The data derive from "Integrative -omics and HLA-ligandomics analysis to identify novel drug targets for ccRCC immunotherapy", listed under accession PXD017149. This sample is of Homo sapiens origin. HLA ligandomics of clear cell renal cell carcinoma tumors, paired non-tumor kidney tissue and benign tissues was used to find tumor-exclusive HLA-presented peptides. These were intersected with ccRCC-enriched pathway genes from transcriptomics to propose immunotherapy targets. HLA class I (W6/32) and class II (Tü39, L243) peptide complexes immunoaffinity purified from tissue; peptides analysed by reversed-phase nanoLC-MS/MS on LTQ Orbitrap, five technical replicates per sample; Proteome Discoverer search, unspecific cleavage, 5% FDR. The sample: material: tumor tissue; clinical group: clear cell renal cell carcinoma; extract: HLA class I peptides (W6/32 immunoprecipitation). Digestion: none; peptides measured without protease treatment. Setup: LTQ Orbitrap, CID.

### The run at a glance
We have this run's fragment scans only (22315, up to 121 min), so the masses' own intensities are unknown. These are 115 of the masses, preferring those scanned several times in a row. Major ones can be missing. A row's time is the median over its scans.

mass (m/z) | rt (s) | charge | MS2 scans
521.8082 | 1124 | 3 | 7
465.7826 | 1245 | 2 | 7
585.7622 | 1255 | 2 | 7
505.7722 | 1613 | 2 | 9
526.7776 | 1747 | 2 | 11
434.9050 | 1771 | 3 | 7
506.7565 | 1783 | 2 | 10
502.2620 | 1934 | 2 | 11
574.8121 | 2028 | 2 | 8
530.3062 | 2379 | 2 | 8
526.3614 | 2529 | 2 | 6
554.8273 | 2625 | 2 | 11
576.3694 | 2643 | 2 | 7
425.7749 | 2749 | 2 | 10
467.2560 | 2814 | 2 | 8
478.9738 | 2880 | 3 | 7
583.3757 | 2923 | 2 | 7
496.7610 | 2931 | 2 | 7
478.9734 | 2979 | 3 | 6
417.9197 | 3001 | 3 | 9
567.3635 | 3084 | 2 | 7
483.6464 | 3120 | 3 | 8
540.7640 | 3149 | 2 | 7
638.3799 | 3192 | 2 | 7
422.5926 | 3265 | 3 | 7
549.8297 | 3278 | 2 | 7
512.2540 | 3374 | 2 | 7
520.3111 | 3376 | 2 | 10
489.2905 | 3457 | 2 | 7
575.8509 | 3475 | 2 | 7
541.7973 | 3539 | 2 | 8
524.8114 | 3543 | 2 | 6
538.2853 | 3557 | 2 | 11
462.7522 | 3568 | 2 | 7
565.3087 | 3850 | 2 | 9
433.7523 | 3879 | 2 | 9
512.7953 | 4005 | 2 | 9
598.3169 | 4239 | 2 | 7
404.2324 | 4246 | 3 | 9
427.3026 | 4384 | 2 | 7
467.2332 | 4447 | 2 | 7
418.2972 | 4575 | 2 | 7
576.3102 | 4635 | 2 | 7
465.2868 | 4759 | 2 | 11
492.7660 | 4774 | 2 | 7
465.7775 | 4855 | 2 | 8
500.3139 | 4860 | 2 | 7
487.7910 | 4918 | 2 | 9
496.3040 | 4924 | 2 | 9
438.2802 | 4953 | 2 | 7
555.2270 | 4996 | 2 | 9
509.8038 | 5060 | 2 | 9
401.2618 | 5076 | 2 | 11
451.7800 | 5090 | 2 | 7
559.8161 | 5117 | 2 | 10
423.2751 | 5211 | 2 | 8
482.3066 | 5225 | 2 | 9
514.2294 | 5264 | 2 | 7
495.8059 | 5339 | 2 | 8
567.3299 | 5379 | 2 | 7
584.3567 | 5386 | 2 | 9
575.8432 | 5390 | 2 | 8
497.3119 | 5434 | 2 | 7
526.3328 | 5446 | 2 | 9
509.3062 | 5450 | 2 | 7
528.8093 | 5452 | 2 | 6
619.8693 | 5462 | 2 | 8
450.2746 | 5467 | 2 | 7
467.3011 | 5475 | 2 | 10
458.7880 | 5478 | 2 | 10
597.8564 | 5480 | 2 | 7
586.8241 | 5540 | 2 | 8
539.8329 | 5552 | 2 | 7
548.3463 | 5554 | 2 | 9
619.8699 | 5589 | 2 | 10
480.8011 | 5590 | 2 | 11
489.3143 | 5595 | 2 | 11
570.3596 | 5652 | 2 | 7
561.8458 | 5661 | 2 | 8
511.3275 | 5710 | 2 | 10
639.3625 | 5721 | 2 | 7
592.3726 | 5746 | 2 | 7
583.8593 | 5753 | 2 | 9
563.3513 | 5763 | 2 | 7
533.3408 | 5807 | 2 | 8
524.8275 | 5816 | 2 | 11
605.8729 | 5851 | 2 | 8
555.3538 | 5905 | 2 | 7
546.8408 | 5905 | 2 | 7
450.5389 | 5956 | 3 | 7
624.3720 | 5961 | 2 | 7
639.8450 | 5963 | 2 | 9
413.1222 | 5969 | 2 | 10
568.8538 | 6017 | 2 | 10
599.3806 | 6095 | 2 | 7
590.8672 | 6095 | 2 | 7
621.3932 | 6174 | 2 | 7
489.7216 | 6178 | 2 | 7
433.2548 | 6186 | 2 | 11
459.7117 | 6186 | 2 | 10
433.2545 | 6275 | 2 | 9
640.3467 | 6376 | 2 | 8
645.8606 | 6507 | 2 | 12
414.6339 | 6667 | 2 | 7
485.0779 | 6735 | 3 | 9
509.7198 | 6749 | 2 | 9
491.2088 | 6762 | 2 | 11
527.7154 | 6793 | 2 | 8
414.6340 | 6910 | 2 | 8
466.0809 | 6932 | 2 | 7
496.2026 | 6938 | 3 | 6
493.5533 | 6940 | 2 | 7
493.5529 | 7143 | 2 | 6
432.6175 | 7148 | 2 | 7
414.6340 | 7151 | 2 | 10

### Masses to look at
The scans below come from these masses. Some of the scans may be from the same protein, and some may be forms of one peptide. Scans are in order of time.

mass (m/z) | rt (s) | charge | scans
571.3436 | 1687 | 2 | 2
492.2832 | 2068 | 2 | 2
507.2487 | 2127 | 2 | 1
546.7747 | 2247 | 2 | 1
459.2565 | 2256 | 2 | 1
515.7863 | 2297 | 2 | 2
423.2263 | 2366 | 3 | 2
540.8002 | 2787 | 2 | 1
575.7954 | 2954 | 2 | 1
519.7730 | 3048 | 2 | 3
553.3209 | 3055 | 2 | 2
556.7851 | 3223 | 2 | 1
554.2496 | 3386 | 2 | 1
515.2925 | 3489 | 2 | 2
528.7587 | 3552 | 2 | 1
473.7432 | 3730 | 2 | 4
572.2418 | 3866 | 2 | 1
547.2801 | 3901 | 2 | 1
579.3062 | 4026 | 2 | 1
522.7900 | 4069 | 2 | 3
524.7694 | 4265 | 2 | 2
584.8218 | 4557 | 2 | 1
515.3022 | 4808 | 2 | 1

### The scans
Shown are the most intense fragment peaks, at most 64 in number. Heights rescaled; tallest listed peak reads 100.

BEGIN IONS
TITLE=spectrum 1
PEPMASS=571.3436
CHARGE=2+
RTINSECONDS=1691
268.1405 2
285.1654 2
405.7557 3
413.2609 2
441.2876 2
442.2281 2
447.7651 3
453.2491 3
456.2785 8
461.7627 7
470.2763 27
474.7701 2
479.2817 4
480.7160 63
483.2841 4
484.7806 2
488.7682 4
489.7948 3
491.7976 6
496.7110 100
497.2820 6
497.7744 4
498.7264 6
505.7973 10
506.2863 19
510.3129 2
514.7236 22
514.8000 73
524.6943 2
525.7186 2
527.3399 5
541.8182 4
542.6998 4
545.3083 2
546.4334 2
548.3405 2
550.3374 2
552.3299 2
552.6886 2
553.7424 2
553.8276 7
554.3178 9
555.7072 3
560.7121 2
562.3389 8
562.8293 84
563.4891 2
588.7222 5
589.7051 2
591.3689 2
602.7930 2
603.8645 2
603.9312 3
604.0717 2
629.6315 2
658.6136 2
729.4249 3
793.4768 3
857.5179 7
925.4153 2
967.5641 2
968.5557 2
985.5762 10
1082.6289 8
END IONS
Fragment ions: 562.83 (p-NH3++), 470.28 (b7++), 985.58 (y8), 505.80 (b8++), 562.34 (p-H2O++), 461.76 (b7-NH3++), 857.52 (y7), 497.28 (b8-NH3++), 405.76 (b6++), 793.48 (b6-NH3), 729.42 (y6), 968.56 (y8-NH3), 484.78 (y8-NH3++), 285.17 (b2), 413.26 (b3), 967.56 (y8-H2O), 442.23 (y4-H2O), 552.33 (b4-NH3), 268.14 (b2-NH3)
Ranking: {"RQKRLQEAL": "90%"}

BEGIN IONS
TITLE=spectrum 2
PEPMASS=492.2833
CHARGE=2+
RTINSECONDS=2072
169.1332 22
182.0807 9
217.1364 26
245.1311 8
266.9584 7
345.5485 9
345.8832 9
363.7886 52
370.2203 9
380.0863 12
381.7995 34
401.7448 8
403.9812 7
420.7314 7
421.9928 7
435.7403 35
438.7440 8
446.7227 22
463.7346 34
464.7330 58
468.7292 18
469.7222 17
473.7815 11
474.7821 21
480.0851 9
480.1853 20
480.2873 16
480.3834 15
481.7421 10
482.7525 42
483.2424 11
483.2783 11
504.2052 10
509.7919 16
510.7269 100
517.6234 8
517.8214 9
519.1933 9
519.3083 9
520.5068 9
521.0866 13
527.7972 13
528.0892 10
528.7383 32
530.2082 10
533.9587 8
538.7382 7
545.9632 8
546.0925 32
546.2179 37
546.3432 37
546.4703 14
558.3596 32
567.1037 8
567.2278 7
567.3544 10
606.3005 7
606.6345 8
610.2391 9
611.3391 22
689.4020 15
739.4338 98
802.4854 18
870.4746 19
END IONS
Fragment ions: 739.43 (y6), 435.74 (y7++), 217.14 (a2), 611.34 (y5), 870.47 (y7), 802.49 (b7), 689.40 (b6), 483.24 (y4), 483.28 (p-H2O++), 370.22 (y6++), 182.08 (y1), 401.74 (b7++), 245.13 (b2)
Ranking: {"IMKKTSLY": "50%", "IMKKTSIY": "50%"}

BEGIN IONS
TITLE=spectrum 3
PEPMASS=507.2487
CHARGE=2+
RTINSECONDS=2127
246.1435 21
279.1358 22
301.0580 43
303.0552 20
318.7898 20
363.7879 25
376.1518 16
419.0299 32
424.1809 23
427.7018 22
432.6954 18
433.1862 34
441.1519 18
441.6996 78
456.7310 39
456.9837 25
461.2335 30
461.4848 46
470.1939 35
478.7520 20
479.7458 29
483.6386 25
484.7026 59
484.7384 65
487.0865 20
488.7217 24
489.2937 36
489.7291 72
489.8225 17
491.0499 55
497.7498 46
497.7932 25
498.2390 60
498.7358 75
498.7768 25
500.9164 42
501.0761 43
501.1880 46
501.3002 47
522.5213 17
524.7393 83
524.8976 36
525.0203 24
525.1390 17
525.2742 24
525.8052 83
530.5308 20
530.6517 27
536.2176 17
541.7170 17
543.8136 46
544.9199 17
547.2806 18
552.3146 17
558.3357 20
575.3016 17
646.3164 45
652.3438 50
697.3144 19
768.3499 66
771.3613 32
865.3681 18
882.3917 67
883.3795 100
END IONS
Fragment ions: 883.38 (y8-NH3), 441.70 (b8++), 498.74 (p-NH3++), 882.39 (b8), 768.35 (b7), 498.24 (p-H2O++), 433.19 (b8-NH3++), 771.36 (y7), 246.14 (y2), 697.31 (b6), 865.37 (b8-NH3), 432.70 (b8-H2O++)
Ranking: {"IESHETANL": "99%"}

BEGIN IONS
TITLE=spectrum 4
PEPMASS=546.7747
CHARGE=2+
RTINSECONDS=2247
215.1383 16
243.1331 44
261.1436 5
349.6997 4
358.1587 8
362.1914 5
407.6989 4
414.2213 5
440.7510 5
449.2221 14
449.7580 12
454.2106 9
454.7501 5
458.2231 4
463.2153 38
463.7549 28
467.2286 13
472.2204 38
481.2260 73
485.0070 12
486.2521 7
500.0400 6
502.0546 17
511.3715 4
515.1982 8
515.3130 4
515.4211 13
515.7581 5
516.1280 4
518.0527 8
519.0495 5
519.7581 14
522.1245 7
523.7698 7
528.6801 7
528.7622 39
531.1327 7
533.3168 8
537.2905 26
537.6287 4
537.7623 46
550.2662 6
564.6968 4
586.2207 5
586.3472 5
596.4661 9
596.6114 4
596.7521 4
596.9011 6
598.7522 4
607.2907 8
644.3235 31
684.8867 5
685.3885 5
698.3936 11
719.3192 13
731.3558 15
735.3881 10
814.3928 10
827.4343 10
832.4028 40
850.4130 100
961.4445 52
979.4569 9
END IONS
Fragment ions: 850.41 (y8), 481.23 (b9++), 961.44 (b9), 537.76 (p-H2O++), 243.13 (b2), 832.40 (b8), 472.22 (b9-H2O++), 644.32 (b6), 215.14 (a2), 731.36 (b7), 449.22 (y4), 814.39 (b8-H2O), 735.39 (y7), 979.46 (y9), 607.29 (y6), 358.16 (b3), 486.25 (b4), 550.27 (y5), 261.14 (y2), 362.19 (y3), 407.70 (b8-H2O++)
Ranking: {"LEDKGTSTEL": "99%"}

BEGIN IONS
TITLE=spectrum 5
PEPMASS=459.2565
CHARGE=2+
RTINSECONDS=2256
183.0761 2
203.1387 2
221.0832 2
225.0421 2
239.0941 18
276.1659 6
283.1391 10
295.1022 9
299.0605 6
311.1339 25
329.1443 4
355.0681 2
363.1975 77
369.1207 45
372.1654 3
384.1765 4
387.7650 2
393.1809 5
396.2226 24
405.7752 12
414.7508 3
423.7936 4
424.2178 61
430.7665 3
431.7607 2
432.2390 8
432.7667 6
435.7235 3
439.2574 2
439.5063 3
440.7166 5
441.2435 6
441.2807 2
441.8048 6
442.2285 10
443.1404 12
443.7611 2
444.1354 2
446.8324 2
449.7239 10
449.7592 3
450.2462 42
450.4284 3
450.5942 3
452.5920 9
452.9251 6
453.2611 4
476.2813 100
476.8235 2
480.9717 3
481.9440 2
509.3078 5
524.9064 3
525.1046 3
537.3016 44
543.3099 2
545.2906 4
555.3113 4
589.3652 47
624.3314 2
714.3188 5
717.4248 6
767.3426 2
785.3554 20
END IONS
Fragment ions: 476.28 (y4), 363.20 (y3), 424.22 (b5-H2O), 589.37 (y5), 537.30 (b6-H2O), 450.25 (p-H2O++), 311.13 (b4-H2O), 442.23 (b5), 717.42 (y7), 276.17 (y2), 555.31 (b6), 329.14 (b4), 183.08 (b2-H2O), 624.33 (b7-H2O)
Ranking: {"EAGAIISTR": "99%"}
Likely interfering peptide: YAHPSGTAL, charge 2, m/z 458.73; its peaks: 203.14 (y2), 372.17 (b3), 545.29 (y6), 714.32 (b7), 785.36 (b8)

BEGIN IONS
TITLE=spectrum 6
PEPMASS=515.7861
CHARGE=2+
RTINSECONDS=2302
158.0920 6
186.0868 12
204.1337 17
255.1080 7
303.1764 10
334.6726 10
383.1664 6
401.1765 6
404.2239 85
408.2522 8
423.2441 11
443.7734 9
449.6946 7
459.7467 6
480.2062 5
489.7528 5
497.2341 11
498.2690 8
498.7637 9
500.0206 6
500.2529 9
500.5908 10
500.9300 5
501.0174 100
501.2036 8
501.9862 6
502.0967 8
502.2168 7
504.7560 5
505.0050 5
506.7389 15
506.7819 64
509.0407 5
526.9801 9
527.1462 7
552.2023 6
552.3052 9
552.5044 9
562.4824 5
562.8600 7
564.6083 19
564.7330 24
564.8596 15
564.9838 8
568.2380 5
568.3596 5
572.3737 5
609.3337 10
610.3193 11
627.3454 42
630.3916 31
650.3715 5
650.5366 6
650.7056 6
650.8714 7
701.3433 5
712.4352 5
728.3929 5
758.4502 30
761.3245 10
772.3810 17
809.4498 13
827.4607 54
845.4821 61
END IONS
Fragment ions: 404.22 (y3), 506.78 (p-H2O++), 845.48 (y7), 627.35 (b6), 630.39 (y5), 758.45 (y6), 186.09 (b2), 610.32 (b6-NH3), 423.24 (y7++), 497.23 (b5-NH3), 609.33 (b6-H2O), 303.18 (y2), 255.11 (b3-H2O), 401.18 (b4), 158.09 (a2), 383.17 (b4-H2O), 728.39 (b7)
Ranking: {"NASQLITQR": "99%"}

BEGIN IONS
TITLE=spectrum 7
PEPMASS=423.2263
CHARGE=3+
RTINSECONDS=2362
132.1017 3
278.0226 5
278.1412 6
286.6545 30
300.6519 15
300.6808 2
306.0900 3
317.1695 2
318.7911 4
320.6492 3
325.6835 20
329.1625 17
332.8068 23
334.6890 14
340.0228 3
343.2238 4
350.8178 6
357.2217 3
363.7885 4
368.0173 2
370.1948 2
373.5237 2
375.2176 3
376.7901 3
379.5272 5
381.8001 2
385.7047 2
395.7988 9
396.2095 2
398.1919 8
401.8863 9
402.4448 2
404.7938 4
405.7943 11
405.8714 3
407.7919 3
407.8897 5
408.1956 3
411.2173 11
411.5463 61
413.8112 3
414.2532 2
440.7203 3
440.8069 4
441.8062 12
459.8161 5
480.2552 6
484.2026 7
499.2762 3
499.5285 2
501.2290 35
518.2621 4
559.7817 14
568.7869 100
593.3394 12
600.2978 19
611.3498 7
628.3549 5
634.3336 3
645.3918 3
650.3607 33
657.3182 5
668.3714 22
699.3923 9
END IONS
Fragment ions: 568.79 (b10++), 501.23 (b4), 650.36 (y6-H2O), 668.37 (y6), 325.68 (y6-H2O++), 600.30 (b5), 329.16 (b6++), 300.65 (b5++), 559.78 (b10-H2O++), 334.69 (y6++), 593.34 (y5-H2O), 484.20 (b4-NH3), 611.35 (y5), 480.26 (y4-H2O), 657.32 (b6), 518.26 (b9++), 132.10 (y1), 634.33 (p++), 320.65 (b6-NH3++), 375.22 (y7-H2O++), 385.70 (b7++)
Ranking: {"KEENVGLHQTL": "99%"}

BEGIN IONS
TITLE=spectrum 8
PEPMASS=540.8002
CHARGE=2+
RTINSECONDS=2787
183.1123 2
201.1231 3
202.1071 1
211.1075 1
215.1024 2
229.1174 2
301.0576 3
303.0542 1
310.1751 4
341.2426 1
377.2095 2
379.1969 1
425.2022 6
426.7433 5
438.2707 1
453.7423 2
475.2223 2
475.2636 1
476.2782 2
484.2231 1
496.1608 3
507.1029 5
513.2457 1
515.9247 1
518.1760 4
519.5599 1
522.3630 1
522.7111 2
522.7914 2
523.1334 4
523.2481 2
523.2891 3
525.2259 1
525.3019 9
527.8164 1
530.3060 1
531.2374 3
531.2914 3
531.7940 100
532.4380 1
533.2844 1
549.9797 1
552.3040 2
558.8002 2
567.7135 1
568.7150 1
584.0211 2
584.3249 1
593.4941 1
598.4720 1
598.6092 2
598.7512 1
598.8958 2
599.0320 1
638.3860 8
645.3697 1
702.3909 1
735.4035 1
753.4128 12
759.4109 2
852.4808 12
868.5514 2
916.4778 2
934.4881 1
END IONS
Fragment ions: 531.79 (p-H2O++), 852.48 (y7), 753.41 (y6), 525.30 (y4), 638.39 (y5), 425.20 (b4-H2O), 426.74 (y7++), 310.18 (y2), 201.12 (a2), 476.28 (y8++), 229.12 (b2), 215.10 (internal-VD), 377.21 (y6++), 916.48 (b8-H2O), 934.49 (b8), 211.11 (b2-H2O), 379.20 (internal-SKY), 735.40 (y6-H2O), 438.27 (y3)
Ranking: {"EVVDLSKYK": "99%"}

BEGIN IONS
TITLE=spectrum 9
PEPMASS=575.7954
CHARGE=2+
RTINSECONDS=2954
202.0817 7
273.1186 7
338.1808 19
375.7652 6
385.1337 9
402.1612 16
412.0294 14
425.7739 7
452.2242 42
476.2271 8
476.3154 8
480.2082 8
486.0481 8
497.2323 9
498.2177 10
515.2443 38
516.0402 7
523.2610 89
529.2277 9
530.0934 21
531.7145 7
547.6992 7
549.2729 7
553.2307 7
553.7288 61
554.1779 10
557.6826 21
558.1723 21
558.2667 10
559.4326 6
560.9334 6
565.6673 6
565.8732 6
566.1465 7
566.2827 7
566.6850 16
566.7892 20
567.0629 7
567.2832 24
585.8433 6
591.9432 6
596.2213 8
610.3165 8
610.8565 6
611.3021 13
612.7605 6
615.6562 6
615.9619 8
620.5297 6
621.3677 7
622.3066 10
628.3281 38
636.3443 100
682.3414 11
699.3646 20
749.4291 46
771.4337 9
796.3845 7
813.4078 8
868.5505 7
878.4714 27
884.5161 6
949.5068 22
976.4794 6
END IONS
Fragment ions: 636.34 (y5), 523.26 (y4), 749.43 (y6), 452.22 (y3), 515.24 (b5), 628.33 (b6), 878.47 (y7), 567.28 (p-NH3++), 949.51 (y8), 566.79 (p-H2O++), 699.36 (b7), 338.18 (y2), 402.16 (b4), 611.30 (b6-NH3), 682.34 (b7-NH3), 498.22 (b5-NH3), 385.13 (b4-NH3), 497.23 (b5-H2O), 813.41 (b8), 610.32 (b6-H2O), 202.08 (b2), 796.38 (b8-NH3), 273.12 (b3), 976.48 (b9)
Ranking: {"SNAEILANYR": "99%"}

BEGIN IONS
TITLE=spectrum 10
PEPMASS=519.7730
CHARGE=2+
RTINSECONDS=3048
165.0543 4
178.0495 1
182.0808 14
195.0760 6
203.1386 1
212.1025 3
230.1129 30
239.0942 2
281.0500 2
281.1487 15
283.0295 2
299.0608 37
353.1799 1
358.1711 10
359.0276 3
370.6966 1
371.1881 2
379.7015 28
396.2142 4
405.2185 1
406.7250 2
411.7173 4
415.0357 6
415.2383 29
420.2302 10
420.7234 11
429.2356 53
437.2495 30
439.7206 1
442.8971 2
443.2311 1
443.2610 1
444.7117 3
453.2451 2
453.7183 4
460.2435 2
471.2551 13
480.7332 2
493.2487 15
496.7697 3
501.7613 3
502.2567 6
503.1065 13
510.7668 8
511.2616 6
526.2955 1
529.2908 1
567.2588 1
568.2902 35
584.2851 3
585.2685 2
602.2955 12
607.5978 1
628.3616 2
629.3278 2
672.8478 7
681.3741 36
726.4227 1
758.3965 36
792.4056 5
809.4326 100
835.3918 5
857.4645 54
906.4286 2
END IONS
Fragment ions: 809.43 (y6), 857.46 (b7), 429.24 (b7++), 681.37 (y5), 758.40 (b6), 568.29 (y4), 230.11 (b2), 437.25 (y3), 379.70 (b6++), 281.15 (y2), 182.08 (y1), 471.26 (b4), 602.30 (b5), 420.72 (b7-NH3++), 358.17 (b3), 510.77 (p-H2O++), 511.26 (p-NH3++), 792.41 (y6-NH3), 212.10 (b2-H2O), 584.29 (b5-H2O), 453.25 (b4-H2O), 585.27 (b5-NH3), 371.19 (b6-NH3++), 443.26 (a4), 529.29 (internal-QLMR), 370.70 (b6-H2O++), 405.22 (y6++)
Ranking: {"TQQLMRVY": "99%"}

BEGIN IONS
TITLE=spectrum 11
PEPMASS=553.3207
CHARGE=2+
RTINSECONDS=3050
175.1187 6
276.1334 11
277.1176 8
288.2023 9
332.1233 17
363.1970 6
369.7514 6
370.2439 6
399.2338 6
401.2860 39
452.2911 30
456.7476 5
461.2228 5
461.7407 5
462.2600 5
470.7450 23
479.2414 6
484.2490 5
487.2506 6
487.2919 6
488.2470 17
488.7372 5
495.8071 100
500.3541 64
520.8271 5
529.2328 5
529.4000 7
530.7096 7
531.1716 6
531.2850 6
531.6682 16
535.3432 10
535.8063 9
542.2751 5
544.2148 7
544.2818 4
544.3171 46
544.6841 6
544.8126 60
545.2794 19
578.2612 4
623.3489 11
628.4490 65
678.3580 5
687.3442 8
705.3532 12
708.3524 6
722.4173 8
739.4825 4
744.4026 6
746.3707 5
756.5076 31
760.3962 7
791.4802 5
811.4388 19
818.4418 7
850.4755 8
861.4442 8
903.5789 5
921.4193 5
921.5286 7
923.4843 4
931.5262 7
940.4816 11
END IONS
Fragment ions: 495.81 (y8++), 628.45 (y5), 500.35 (y4), 544.81 (p-NH3++), 544.32 (p-H2O++), 401.29 (y3), 756.51 (y6), 452.29 (y7++), 332.12 (b3-H2O), 705.35 (b6), 276.13 (internal-FQ), 288.20 (y2), 687.34 (b6-H2O), 818.44 (b7), 931.53 (b8), 175.12 (y1), 487.29 (y8-NH3++), 370.24 (y6-NH3++), 903.58 (y7), 739.48 (y6-NH3)
Ranking: {"DSFQKVILR": "50%", "DSFQKVLLR": "50%"}

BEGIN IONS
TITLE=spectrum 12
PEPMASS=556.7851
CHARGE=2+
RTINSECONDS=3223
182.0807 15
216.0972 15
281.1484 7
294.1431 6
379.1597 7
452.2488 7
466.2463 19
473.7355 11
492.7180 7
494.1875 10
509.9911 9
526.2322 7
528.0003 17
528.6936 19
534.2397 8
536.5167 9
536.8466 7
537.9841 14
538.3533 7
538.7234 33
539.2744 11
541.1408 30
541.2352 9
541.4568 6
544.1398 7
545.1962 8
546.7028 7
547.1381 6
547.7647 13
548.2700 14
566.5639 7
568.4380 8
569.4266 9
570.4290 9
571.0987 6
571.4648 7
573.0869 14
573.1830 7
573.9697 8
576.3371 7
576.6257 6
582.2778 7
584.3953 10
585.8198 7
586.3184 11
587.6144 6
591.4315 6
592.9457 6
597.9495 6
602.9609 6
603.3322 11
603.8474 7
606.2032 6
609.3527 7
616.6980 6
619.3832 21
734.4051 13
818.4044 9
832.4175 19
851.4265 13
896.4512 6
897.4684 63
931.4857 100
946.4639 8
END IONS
Fragment ions: 931.49 (b8), 897.47 (y7), 619.38 (y5), 832.42 (b7), 466.25 (b8++), 182.08 (y1), 216.10 (b2), 548.27 (p-NH3++), 734.41 (y6), 494.19 (b4), 379.16 (b3), 281.15 (y2)
Ranking: {"SQYDPKIVY": "99%"}
Likely interfering peptide: SQKIETMQF, charge 2, m/z 556.28; its peaks: 294.14 (y2), 526.23 (y4), 586.32 (b5), 818.40 (b7), 896.45 (y7), 946.46 (b8)

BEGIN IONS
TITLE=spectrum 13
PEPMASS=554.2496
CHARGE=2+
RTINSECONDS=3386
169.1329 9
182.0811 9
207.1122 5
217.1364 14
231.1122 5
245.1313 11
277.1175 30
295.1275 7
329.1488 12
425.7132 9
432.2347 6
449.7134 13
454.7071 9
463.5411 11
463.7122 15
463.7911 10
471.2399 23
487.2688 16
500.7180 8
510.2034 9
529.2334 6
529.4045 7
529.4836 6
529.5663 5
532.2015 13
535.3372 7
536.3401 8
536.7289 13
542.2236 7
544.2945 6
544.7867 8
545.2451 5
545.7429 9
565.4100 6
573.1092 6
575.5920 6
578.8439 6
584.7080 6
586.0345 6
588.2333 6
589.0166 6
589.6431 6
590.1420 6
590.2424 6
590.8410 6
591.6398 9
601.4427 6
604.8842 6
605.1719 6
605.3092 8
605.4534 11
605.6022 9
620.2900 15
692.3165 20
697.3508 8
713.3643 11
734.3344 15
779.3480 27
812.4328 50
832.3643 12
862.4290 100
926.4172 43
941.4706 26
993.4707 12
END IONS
Fragment ions: 926.42 (b7), 779.35 (b6), 692.32 (b5), 463.71 (b7++), 329.15 (y2), 832.36 (y6), 454.71 (b7-H2O++), 182.08 (y1), 432.23 (b3), 545.25 (p-H2O++)
Ranking: {"FQREMSFY": "99%"}
Likely interfering peptide: IMKNPEVEF, charge 2, m/z 553.78; its peaks: 245.13 (b2), 295.13 (y2), 487.27 (b4), 620.29 (y5), 713.36 (b6), 734.33 (y6), 812.43 (b7), 862.43 (y7), 941.47 (b8), 993.47 (y8)

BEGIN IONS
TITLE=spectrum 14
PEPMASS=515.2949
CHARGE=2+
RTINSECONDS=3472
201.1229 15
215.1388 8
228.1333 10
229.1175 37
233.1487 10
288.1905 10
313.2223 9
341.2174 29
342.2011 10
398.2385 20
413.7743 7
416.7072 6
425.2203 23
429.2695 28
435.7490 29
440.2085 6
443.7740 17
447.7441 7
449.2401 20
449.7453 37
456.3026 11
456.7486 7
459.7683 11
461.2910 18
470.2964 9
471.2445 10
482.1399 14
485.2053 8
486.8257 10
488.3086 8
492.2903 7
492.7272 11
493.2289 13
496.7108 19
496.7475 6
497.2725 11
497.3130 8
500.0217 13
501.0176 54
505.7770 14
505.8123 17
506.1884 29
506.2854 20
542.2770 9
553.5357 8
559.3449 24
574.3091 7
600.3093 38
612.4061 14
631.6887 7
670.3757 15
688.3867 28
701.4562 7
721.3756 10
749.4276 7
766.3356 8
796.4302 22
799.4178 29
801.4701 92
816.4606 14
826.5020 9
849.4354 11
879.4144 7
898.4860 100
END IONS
Fragment ions: 898.49 (b8), 801.47 (y7), 229.12 (b2), 449.75 (b8++), 799.42 (b7), 688.39 (y6), 559.34 (y5), 506.29 (p-H2O++), 670.38 (b6), 201.12 (a2), 471.24 (b4), 342.20 (b3), 542.28 (b5), 470.30 (y4-H2O), 488.31 (y4)
Ranking: {"VELEAKEVL": "99%"}

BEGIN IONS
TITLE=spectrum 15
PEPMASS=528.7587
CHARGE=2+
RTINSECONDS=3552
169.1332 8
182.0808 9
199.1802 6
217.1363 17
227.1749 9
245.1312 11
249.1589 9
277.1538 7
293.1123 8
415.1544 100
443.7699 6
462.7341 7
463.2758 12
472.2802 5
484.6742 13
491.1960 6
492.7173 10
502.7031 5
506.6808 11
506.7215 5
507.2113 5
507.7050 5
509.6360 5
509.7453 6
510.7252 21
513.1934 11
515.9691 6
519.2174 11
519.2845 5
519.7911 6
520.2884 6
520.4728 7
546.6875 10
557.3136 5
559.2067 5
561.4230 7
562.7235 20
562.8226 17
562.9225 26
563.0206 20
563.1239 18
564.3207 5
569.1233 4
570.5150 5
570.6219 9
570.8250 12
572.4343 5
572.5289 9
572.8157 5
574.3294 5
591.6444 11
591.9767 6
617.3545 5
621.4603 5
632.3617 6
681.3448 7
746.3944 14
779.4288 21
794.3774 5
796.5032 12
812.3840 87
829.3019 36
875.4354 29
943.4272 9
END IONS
Fragment ions: 812.38 (y6), 875.44 (b7), 217.14 (a2), 746.39 (b6), 245.13 (b2), 182.08 (y1), 943.43 (y7), 293.11 (y2-H2O), 681.34 (y5), 794.38 (y6-H2O), 617.35 (b5)
Ranking: {"IMMKIEEY": "99%"}

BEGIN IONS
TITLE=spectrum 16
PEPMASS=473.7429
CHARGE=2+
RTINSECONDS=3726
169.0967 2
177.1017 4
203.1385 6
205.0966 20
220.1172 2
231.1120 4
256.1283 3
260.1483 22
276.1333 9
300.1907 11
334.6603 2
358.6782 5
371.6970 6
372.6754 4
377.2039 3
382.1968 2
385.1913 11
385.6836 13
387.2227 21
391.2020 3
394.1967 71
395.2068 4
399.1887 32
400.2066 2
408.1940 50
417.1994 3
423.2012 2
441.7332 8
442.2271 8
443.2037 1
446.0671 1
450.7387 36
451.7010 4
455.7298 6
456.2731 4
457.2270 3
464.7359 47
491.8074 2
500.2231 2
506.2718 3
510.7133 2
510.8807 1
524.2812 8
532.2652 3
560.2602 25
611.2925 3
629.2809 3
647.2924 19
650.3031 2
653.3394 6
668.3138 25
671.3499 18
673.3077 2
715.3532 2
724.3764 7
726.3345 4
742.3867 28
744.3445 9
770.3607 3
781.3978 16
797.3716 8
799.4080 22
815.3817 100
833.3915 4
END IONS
Fragment ions: 815.38 (b8), 408.19 (b8++), 464.74 (p-H2O++), 399.19 (b8-H2O++), 742.39 (y7), 560.26 (b5), 799.41 (y8), 387.22 (y4), 205.10 (b2), 647.29 (b6), 671.35 (y6), 781.40 (y8-H2O), 300.19 (y3), 744.34 (b7), 276.13 (b3), 524.28 (y5), 797.37 (b8-H2O), 724.38 (y7-H2O), 371.70 (y7++), 653.34 (y6-H2O), 203.14 (y2), 726.33 (b7-H2O), 177.10 (a2), 372.68 (b7++), 395.21 (a4), 391.20 (y8-H2O++), 629.28 (b6-H2O), 506.27 (y5-H2O), 532.27 (a5), 256.13 (internal-SPA), 169.10 (internal-PA), 400.21 (y8++), 423.20 (b4), 443.20 (internal-AFHS)
Ranking: {"FGAFHSPAL": "99%"}

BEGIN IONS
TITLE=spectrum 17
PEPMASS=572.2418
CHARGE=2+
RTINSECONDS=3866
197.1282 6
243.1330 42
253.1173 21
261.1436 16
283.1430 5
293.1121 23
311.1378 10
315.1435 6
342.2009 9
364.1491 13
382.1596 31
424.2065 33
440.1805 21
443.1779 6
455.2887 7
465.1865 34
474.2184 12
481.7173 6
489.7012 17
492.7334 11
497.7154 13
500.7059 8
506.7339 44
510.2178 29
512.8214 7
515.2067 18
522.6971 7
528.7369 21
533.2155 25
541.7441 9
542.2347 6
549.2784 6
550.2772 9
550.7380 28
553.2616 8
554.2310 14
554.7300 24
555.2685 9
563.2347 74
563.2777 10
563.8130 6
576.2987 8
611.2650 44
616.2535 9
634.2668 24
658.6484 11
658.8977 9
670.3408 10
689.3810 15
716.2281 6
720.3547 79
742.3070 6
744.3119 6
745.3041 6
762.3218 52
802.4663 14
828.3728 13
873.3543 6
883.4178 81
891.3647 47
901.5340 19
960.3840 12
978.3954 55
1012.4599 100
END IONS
Fragment ions: 563.23 (p-H2O++), 978.40 (b8), 762.32 (b6), 891.36 (b7), 611.27 (y5), 382.16 (y3), 510.22 (y4), 533.22 (b4), 634.27 (b5), 253.12 (y2), 515.21 (b4-H2O), 364.15 (y3-H2O), 960.38 (b8-H2O), 616.25 (b5-H2O), 742.31 (y6), 744.31 (b6-H2O), 873.35 (b7-H2O), 315.14 (b2)
Ranking: {"WQSMTQESF": "98%"}
Likely interfering peptide: KESEVFYEL, charge 2, m/z 572.28; its peaks: 261.14 (y2), 424.21 (y3), 474.22 (b4), 670.34 (y5), 720.35 (b6), 883.42 (b7), 1012.46 (b8)

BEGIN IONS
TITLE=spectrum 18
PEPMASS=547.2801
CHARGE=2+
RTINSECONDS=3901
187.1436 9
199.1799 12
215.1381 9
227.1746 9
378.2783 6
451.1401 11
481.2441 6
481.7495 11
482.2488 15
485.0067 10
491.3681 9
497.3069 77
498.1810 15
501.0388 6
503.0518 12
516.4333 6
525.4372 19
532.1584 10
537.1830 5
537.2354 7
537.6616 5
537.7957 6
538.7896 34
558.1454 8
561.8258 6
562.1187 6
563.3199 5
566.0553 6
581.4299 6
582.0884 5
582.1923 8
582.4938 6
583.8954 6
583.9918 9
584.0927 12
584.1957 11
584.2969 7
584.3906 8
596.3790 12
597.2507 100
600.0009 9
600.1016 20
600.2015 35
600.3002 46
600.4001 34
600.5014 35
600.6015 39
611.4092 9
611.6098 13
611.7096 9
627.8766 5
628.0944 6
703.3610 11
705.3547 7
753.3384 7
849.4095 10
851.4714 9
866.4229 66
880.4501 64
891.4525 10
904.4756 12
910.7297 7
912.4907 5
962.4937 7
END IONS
Fragment ions: 597.25 (y6), 497.31 (b5), 866.42 (y9), 498.18 (y5), 596.38 (b6), 753.34 (y8)
Ranking: {"VQIGVVGGSDY": "99%"}

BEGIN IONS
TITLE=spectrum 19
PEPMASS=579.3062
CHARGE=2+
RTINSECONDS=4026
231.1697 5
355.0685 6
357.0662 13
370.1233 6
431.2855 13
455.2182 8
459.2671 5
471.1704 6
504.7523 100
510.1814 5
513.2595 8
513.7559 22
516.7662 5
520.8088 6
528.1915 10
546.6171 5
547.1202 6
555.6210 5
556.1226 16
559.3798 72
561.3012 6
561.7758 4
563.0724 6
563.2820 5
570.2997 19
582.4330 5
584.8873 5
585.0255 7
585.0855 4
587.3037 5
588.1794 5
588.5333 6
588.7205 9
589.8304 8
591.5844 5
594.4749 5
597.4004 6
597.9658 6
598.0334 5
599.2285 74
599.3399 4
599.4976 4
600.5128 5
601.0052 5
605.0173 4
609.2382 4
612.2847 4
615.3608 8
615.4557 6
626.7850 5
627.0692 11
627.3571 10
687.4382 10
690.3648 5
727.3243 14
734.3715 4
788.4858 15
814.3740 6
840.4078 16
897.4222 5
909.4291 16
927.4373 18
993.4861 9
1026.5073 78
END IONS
Fragment ions: 504.75 (b10-H2O++), 1026.51 (b10), 599.23 (b6), 559.38 (y5), 513.76 (b10++), 570.30 (p-H2O++), 927.44 (b9), 840.41 (b8), 909.43 (b9-H2O), 788.49 (y8), 727.32 (b7), 431.29 (y4), 687.44 (y7), 528.19 (b5), 455.22 (b9-H2O++), 471.17 (b4), 370.12 (b3), 459.27 (y9++), 510.18 (b5-H2O), 231.17 (y2)
Ranking: {"[Gln->pyro-Glu]-QEETGAKISVL": "99%"}

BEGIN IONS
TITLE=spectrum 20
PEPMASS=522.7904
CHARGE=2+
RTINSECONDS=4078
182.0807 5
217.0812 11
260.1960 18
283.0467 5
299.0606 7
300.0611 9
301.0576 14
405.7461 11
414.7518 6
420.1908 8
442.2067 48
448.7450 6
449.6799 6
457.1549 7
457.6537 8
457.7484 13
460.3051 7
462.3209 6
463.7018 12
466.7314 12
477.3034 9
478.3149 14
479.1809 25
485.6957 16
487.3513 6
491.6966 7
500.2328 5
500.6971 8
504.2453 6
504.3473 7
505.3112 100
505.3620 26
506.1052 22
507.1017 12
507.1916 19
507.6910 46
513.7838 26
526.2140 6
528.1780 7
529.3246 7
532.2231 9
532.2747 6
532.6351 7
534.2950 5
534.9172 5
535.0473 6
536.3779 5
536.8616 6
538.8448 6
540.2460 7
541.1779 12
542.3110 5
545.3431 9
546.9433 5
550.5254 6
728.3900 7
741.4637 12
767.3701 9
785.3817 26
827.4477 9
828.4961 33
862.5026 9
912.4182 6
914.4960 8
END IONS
Fragment ions: 828.50 (y7), 785.38 (b7), 513.78 (p-H2O++), 260.20 (y2), 741.46 (y6), 405.75 (y7-H2O++), 217.08 (b2), 767.37 (b7-H2O), 545.34 (y4), 414.75 (y7++), 500.23 (b5)
Ranking: {"SESPVWVKL": "99%"}

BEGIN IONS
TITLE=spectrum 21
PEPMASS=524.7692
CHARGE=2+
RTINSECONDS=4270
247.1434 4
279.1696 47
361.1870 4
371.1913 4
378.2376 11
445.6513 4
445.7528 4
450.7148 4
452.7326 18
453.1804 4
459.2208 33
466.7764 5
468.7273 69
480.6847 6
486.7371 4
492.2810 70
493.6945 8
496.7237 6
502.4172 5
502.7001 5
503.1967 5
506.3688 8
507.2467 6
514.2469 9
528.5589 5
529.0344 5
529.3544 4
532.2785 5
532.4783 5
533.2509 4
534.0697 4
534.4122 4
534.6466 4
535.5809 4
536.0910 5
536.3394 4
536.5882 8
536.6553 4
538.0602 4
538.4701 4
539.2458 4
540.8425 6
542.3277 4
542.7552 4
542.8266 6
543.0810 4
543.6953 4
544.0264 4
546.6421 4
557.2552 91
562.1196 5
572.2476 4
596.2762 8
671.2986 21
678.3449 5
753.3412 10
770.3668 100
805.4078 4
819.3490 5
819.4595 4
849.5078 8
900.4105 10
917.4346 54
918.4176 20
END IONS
Fragment ions: 770.37 (b7), 557.26 (b5), 492.28 (y4), 917.43 (b8), 279.17 (y2), 671.30 (b6), 918.42 (y8-NH3), 378.24 (y3), 753.34 (b7-NH3), 900.41 (b8-NH3), 678.34 (y6), 371.19 (b3), 539.25 (b5-H2O), 361.19 (internal-NVF), 247.14 (internal-VF)
Ranking: {"LEQGENVFL": "99%"}

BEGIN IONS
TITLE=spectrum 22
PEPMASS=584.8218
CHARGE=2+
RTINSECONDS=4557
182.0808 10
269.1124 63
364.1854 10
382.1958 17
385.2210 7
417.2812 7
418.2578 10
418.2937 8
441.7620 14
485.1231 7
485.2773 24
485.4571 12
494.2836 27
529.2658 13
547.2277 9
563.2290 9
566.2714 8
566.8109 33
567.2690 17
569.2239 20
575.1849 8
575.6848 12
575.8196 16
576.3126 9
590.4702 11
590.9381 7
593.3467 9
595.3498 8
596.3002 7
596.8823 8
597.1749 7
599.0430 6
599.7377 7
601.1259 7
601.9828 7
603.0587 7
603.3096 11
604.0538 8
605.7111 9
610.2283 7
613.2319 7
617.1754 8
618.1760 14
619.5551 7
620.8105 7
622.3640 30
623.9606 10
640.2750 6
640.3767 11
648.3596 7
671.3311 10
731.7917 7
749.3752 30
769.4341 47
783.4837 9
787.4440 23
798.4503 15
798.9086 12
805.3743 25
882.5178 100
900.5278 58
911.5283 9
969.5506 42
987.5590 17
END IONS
Fragment ions: 882.52 (b7-H2O), 269.11 (y2), 900.53 (b7), 769.43 (b6-H2O), 969.55 (b8-H2O), 622.36 (b5-H2O), 494.28 (b8++), 485.28 (b8-H2O++), 787.44 (b6), 382.20 (y3), 987.56 (b8), 575.82 (p-H2O++), 798.45 (y6), 441.76 (b7-H2O++), 529.27 (y4), 640.38 (b5), 364.19 (y3-H2O), 182.08 (y1), 576.31 (p-NH3++), 911.53 (y7), 385.22 (b6-H2O++)
Ranking: {"EQIRIFLSY": "99%"}

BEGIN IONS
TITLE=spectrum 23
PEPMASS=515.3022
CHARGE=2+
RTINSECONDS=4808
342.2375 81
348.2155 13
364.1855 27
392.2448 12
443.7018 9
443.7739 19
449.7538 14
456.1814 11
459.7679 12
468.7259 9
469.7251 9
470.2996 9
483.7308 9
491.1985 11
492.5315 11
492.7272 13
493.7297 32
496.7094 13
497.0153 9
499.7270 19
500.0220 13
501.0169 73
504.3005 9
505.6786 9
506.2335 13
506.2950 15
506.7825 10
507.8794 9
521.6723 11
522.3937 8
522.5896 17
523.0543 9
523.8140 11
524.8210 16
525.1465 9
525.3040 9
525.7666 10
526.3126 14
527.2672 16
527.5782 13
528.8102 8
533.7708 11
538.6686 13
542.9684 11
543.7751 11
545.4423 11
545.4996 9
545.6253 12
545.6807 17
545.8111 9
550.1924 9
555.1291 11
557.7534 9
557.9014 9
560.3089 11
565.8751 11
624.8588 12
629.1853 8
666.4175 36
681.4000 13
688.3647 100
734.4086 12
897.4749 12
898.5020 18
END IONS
Fragment ions: 688.36 (b6), 342.24 (y3), 666.42 (y6), 364.19 (b3), 898.50 (b8), 506.30 (p-H2O++), 560.31 (b5), 506.78 (p-NH3++), 470.30 (y4)
Ranking: {"YVTPVQPLL": "95%"}

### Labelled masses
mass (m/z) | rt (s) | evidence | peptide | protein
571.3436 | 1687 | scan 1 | RQKRLQEAL | -
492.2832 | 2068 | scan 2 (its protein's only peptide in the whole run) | IMKKTSLY (I or L uncertain) | CETN1 (or a close relative) (rests on one peptide)
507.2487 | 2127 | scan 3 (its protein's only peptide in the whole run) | IESHETANL | PHF3 (rests on one peptide)
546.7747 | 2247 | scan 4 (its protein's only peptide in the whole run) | LEDKGTSTEL | CCPG1 (rests on one peptide)
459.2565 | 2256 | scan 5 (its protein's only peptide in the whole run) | EAGAIISTR | ACOT7L (or a close relative) (rests on one peptide)
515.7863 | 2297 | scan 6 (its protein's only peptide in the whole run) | NASQLITQR | PHB2 (rests on one peptide)
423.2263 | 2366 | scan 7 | KEENVGLHQTL | TPM4
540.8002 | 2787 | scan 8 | EVVDLSKYK | UACA
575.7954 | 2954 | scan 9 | SNAEILANYR | UACA
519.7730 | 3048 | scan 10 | TQQLMRVY | EHD2 (or a close relative)
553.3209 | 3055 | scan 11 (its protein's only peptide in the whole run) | DSFQKVILR (I or L uncertain) | ZNF506 (or a close relative) (rests on one peptide)
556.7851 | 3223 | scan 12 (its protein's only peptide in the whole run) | SQYDPKIVY | CHSY1 (rests on one peptide)
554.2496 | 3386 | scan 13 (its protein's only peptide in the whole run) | FQREMSFY | EBNA1BP2 (rests on one peptide)
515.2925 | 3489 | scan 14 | VELEAKEVL | KTN1
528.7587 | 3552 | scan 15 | IMMKIEEY | PRPF31
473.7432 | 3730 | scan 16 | FGAFHSPAL | EHD2
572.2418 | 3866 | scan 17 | WQSMTQESF | SUN2
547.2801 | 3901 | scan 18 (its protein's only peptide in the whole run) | VQIGVVGGSDY | PMM1 (rests on one peptide)
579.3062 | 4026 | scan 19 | [Gln->pyro-Glu]-QEETGAKISVL | KHDRBS1
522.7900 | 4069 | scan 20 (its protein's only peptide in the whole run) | SESPVWVKL | NBEAL1 (rests on one peptide)
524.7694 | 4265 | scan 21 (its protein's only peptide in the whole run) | LEQGENVFL | C1QB (rests on one peptide)
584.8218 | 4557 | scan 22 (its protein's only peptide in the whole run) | EQIRIFLSY | SLC28A1 (rests on one peptide)
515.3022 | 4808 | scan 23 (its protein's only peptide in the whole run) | YVTPVQPLL | TENT5B (rests on one peptide)

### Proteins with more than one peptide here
- Scans 8 and 9: 2 peptides of Uveal autoantigen with coiled-coil domains and ankyrin repeats (UACA, Q9BZF9). These scans cover residues 945-954 and 1222-1230 of its 1416 residues.
- Scans 10 and 16: 2 peptides of EH domain-containing protein 2 (EHD2, Q9NZN4). These scans cover residues 42-50 and 226-233 of its 543 residues. 1 of the peptides could also come from a close relative.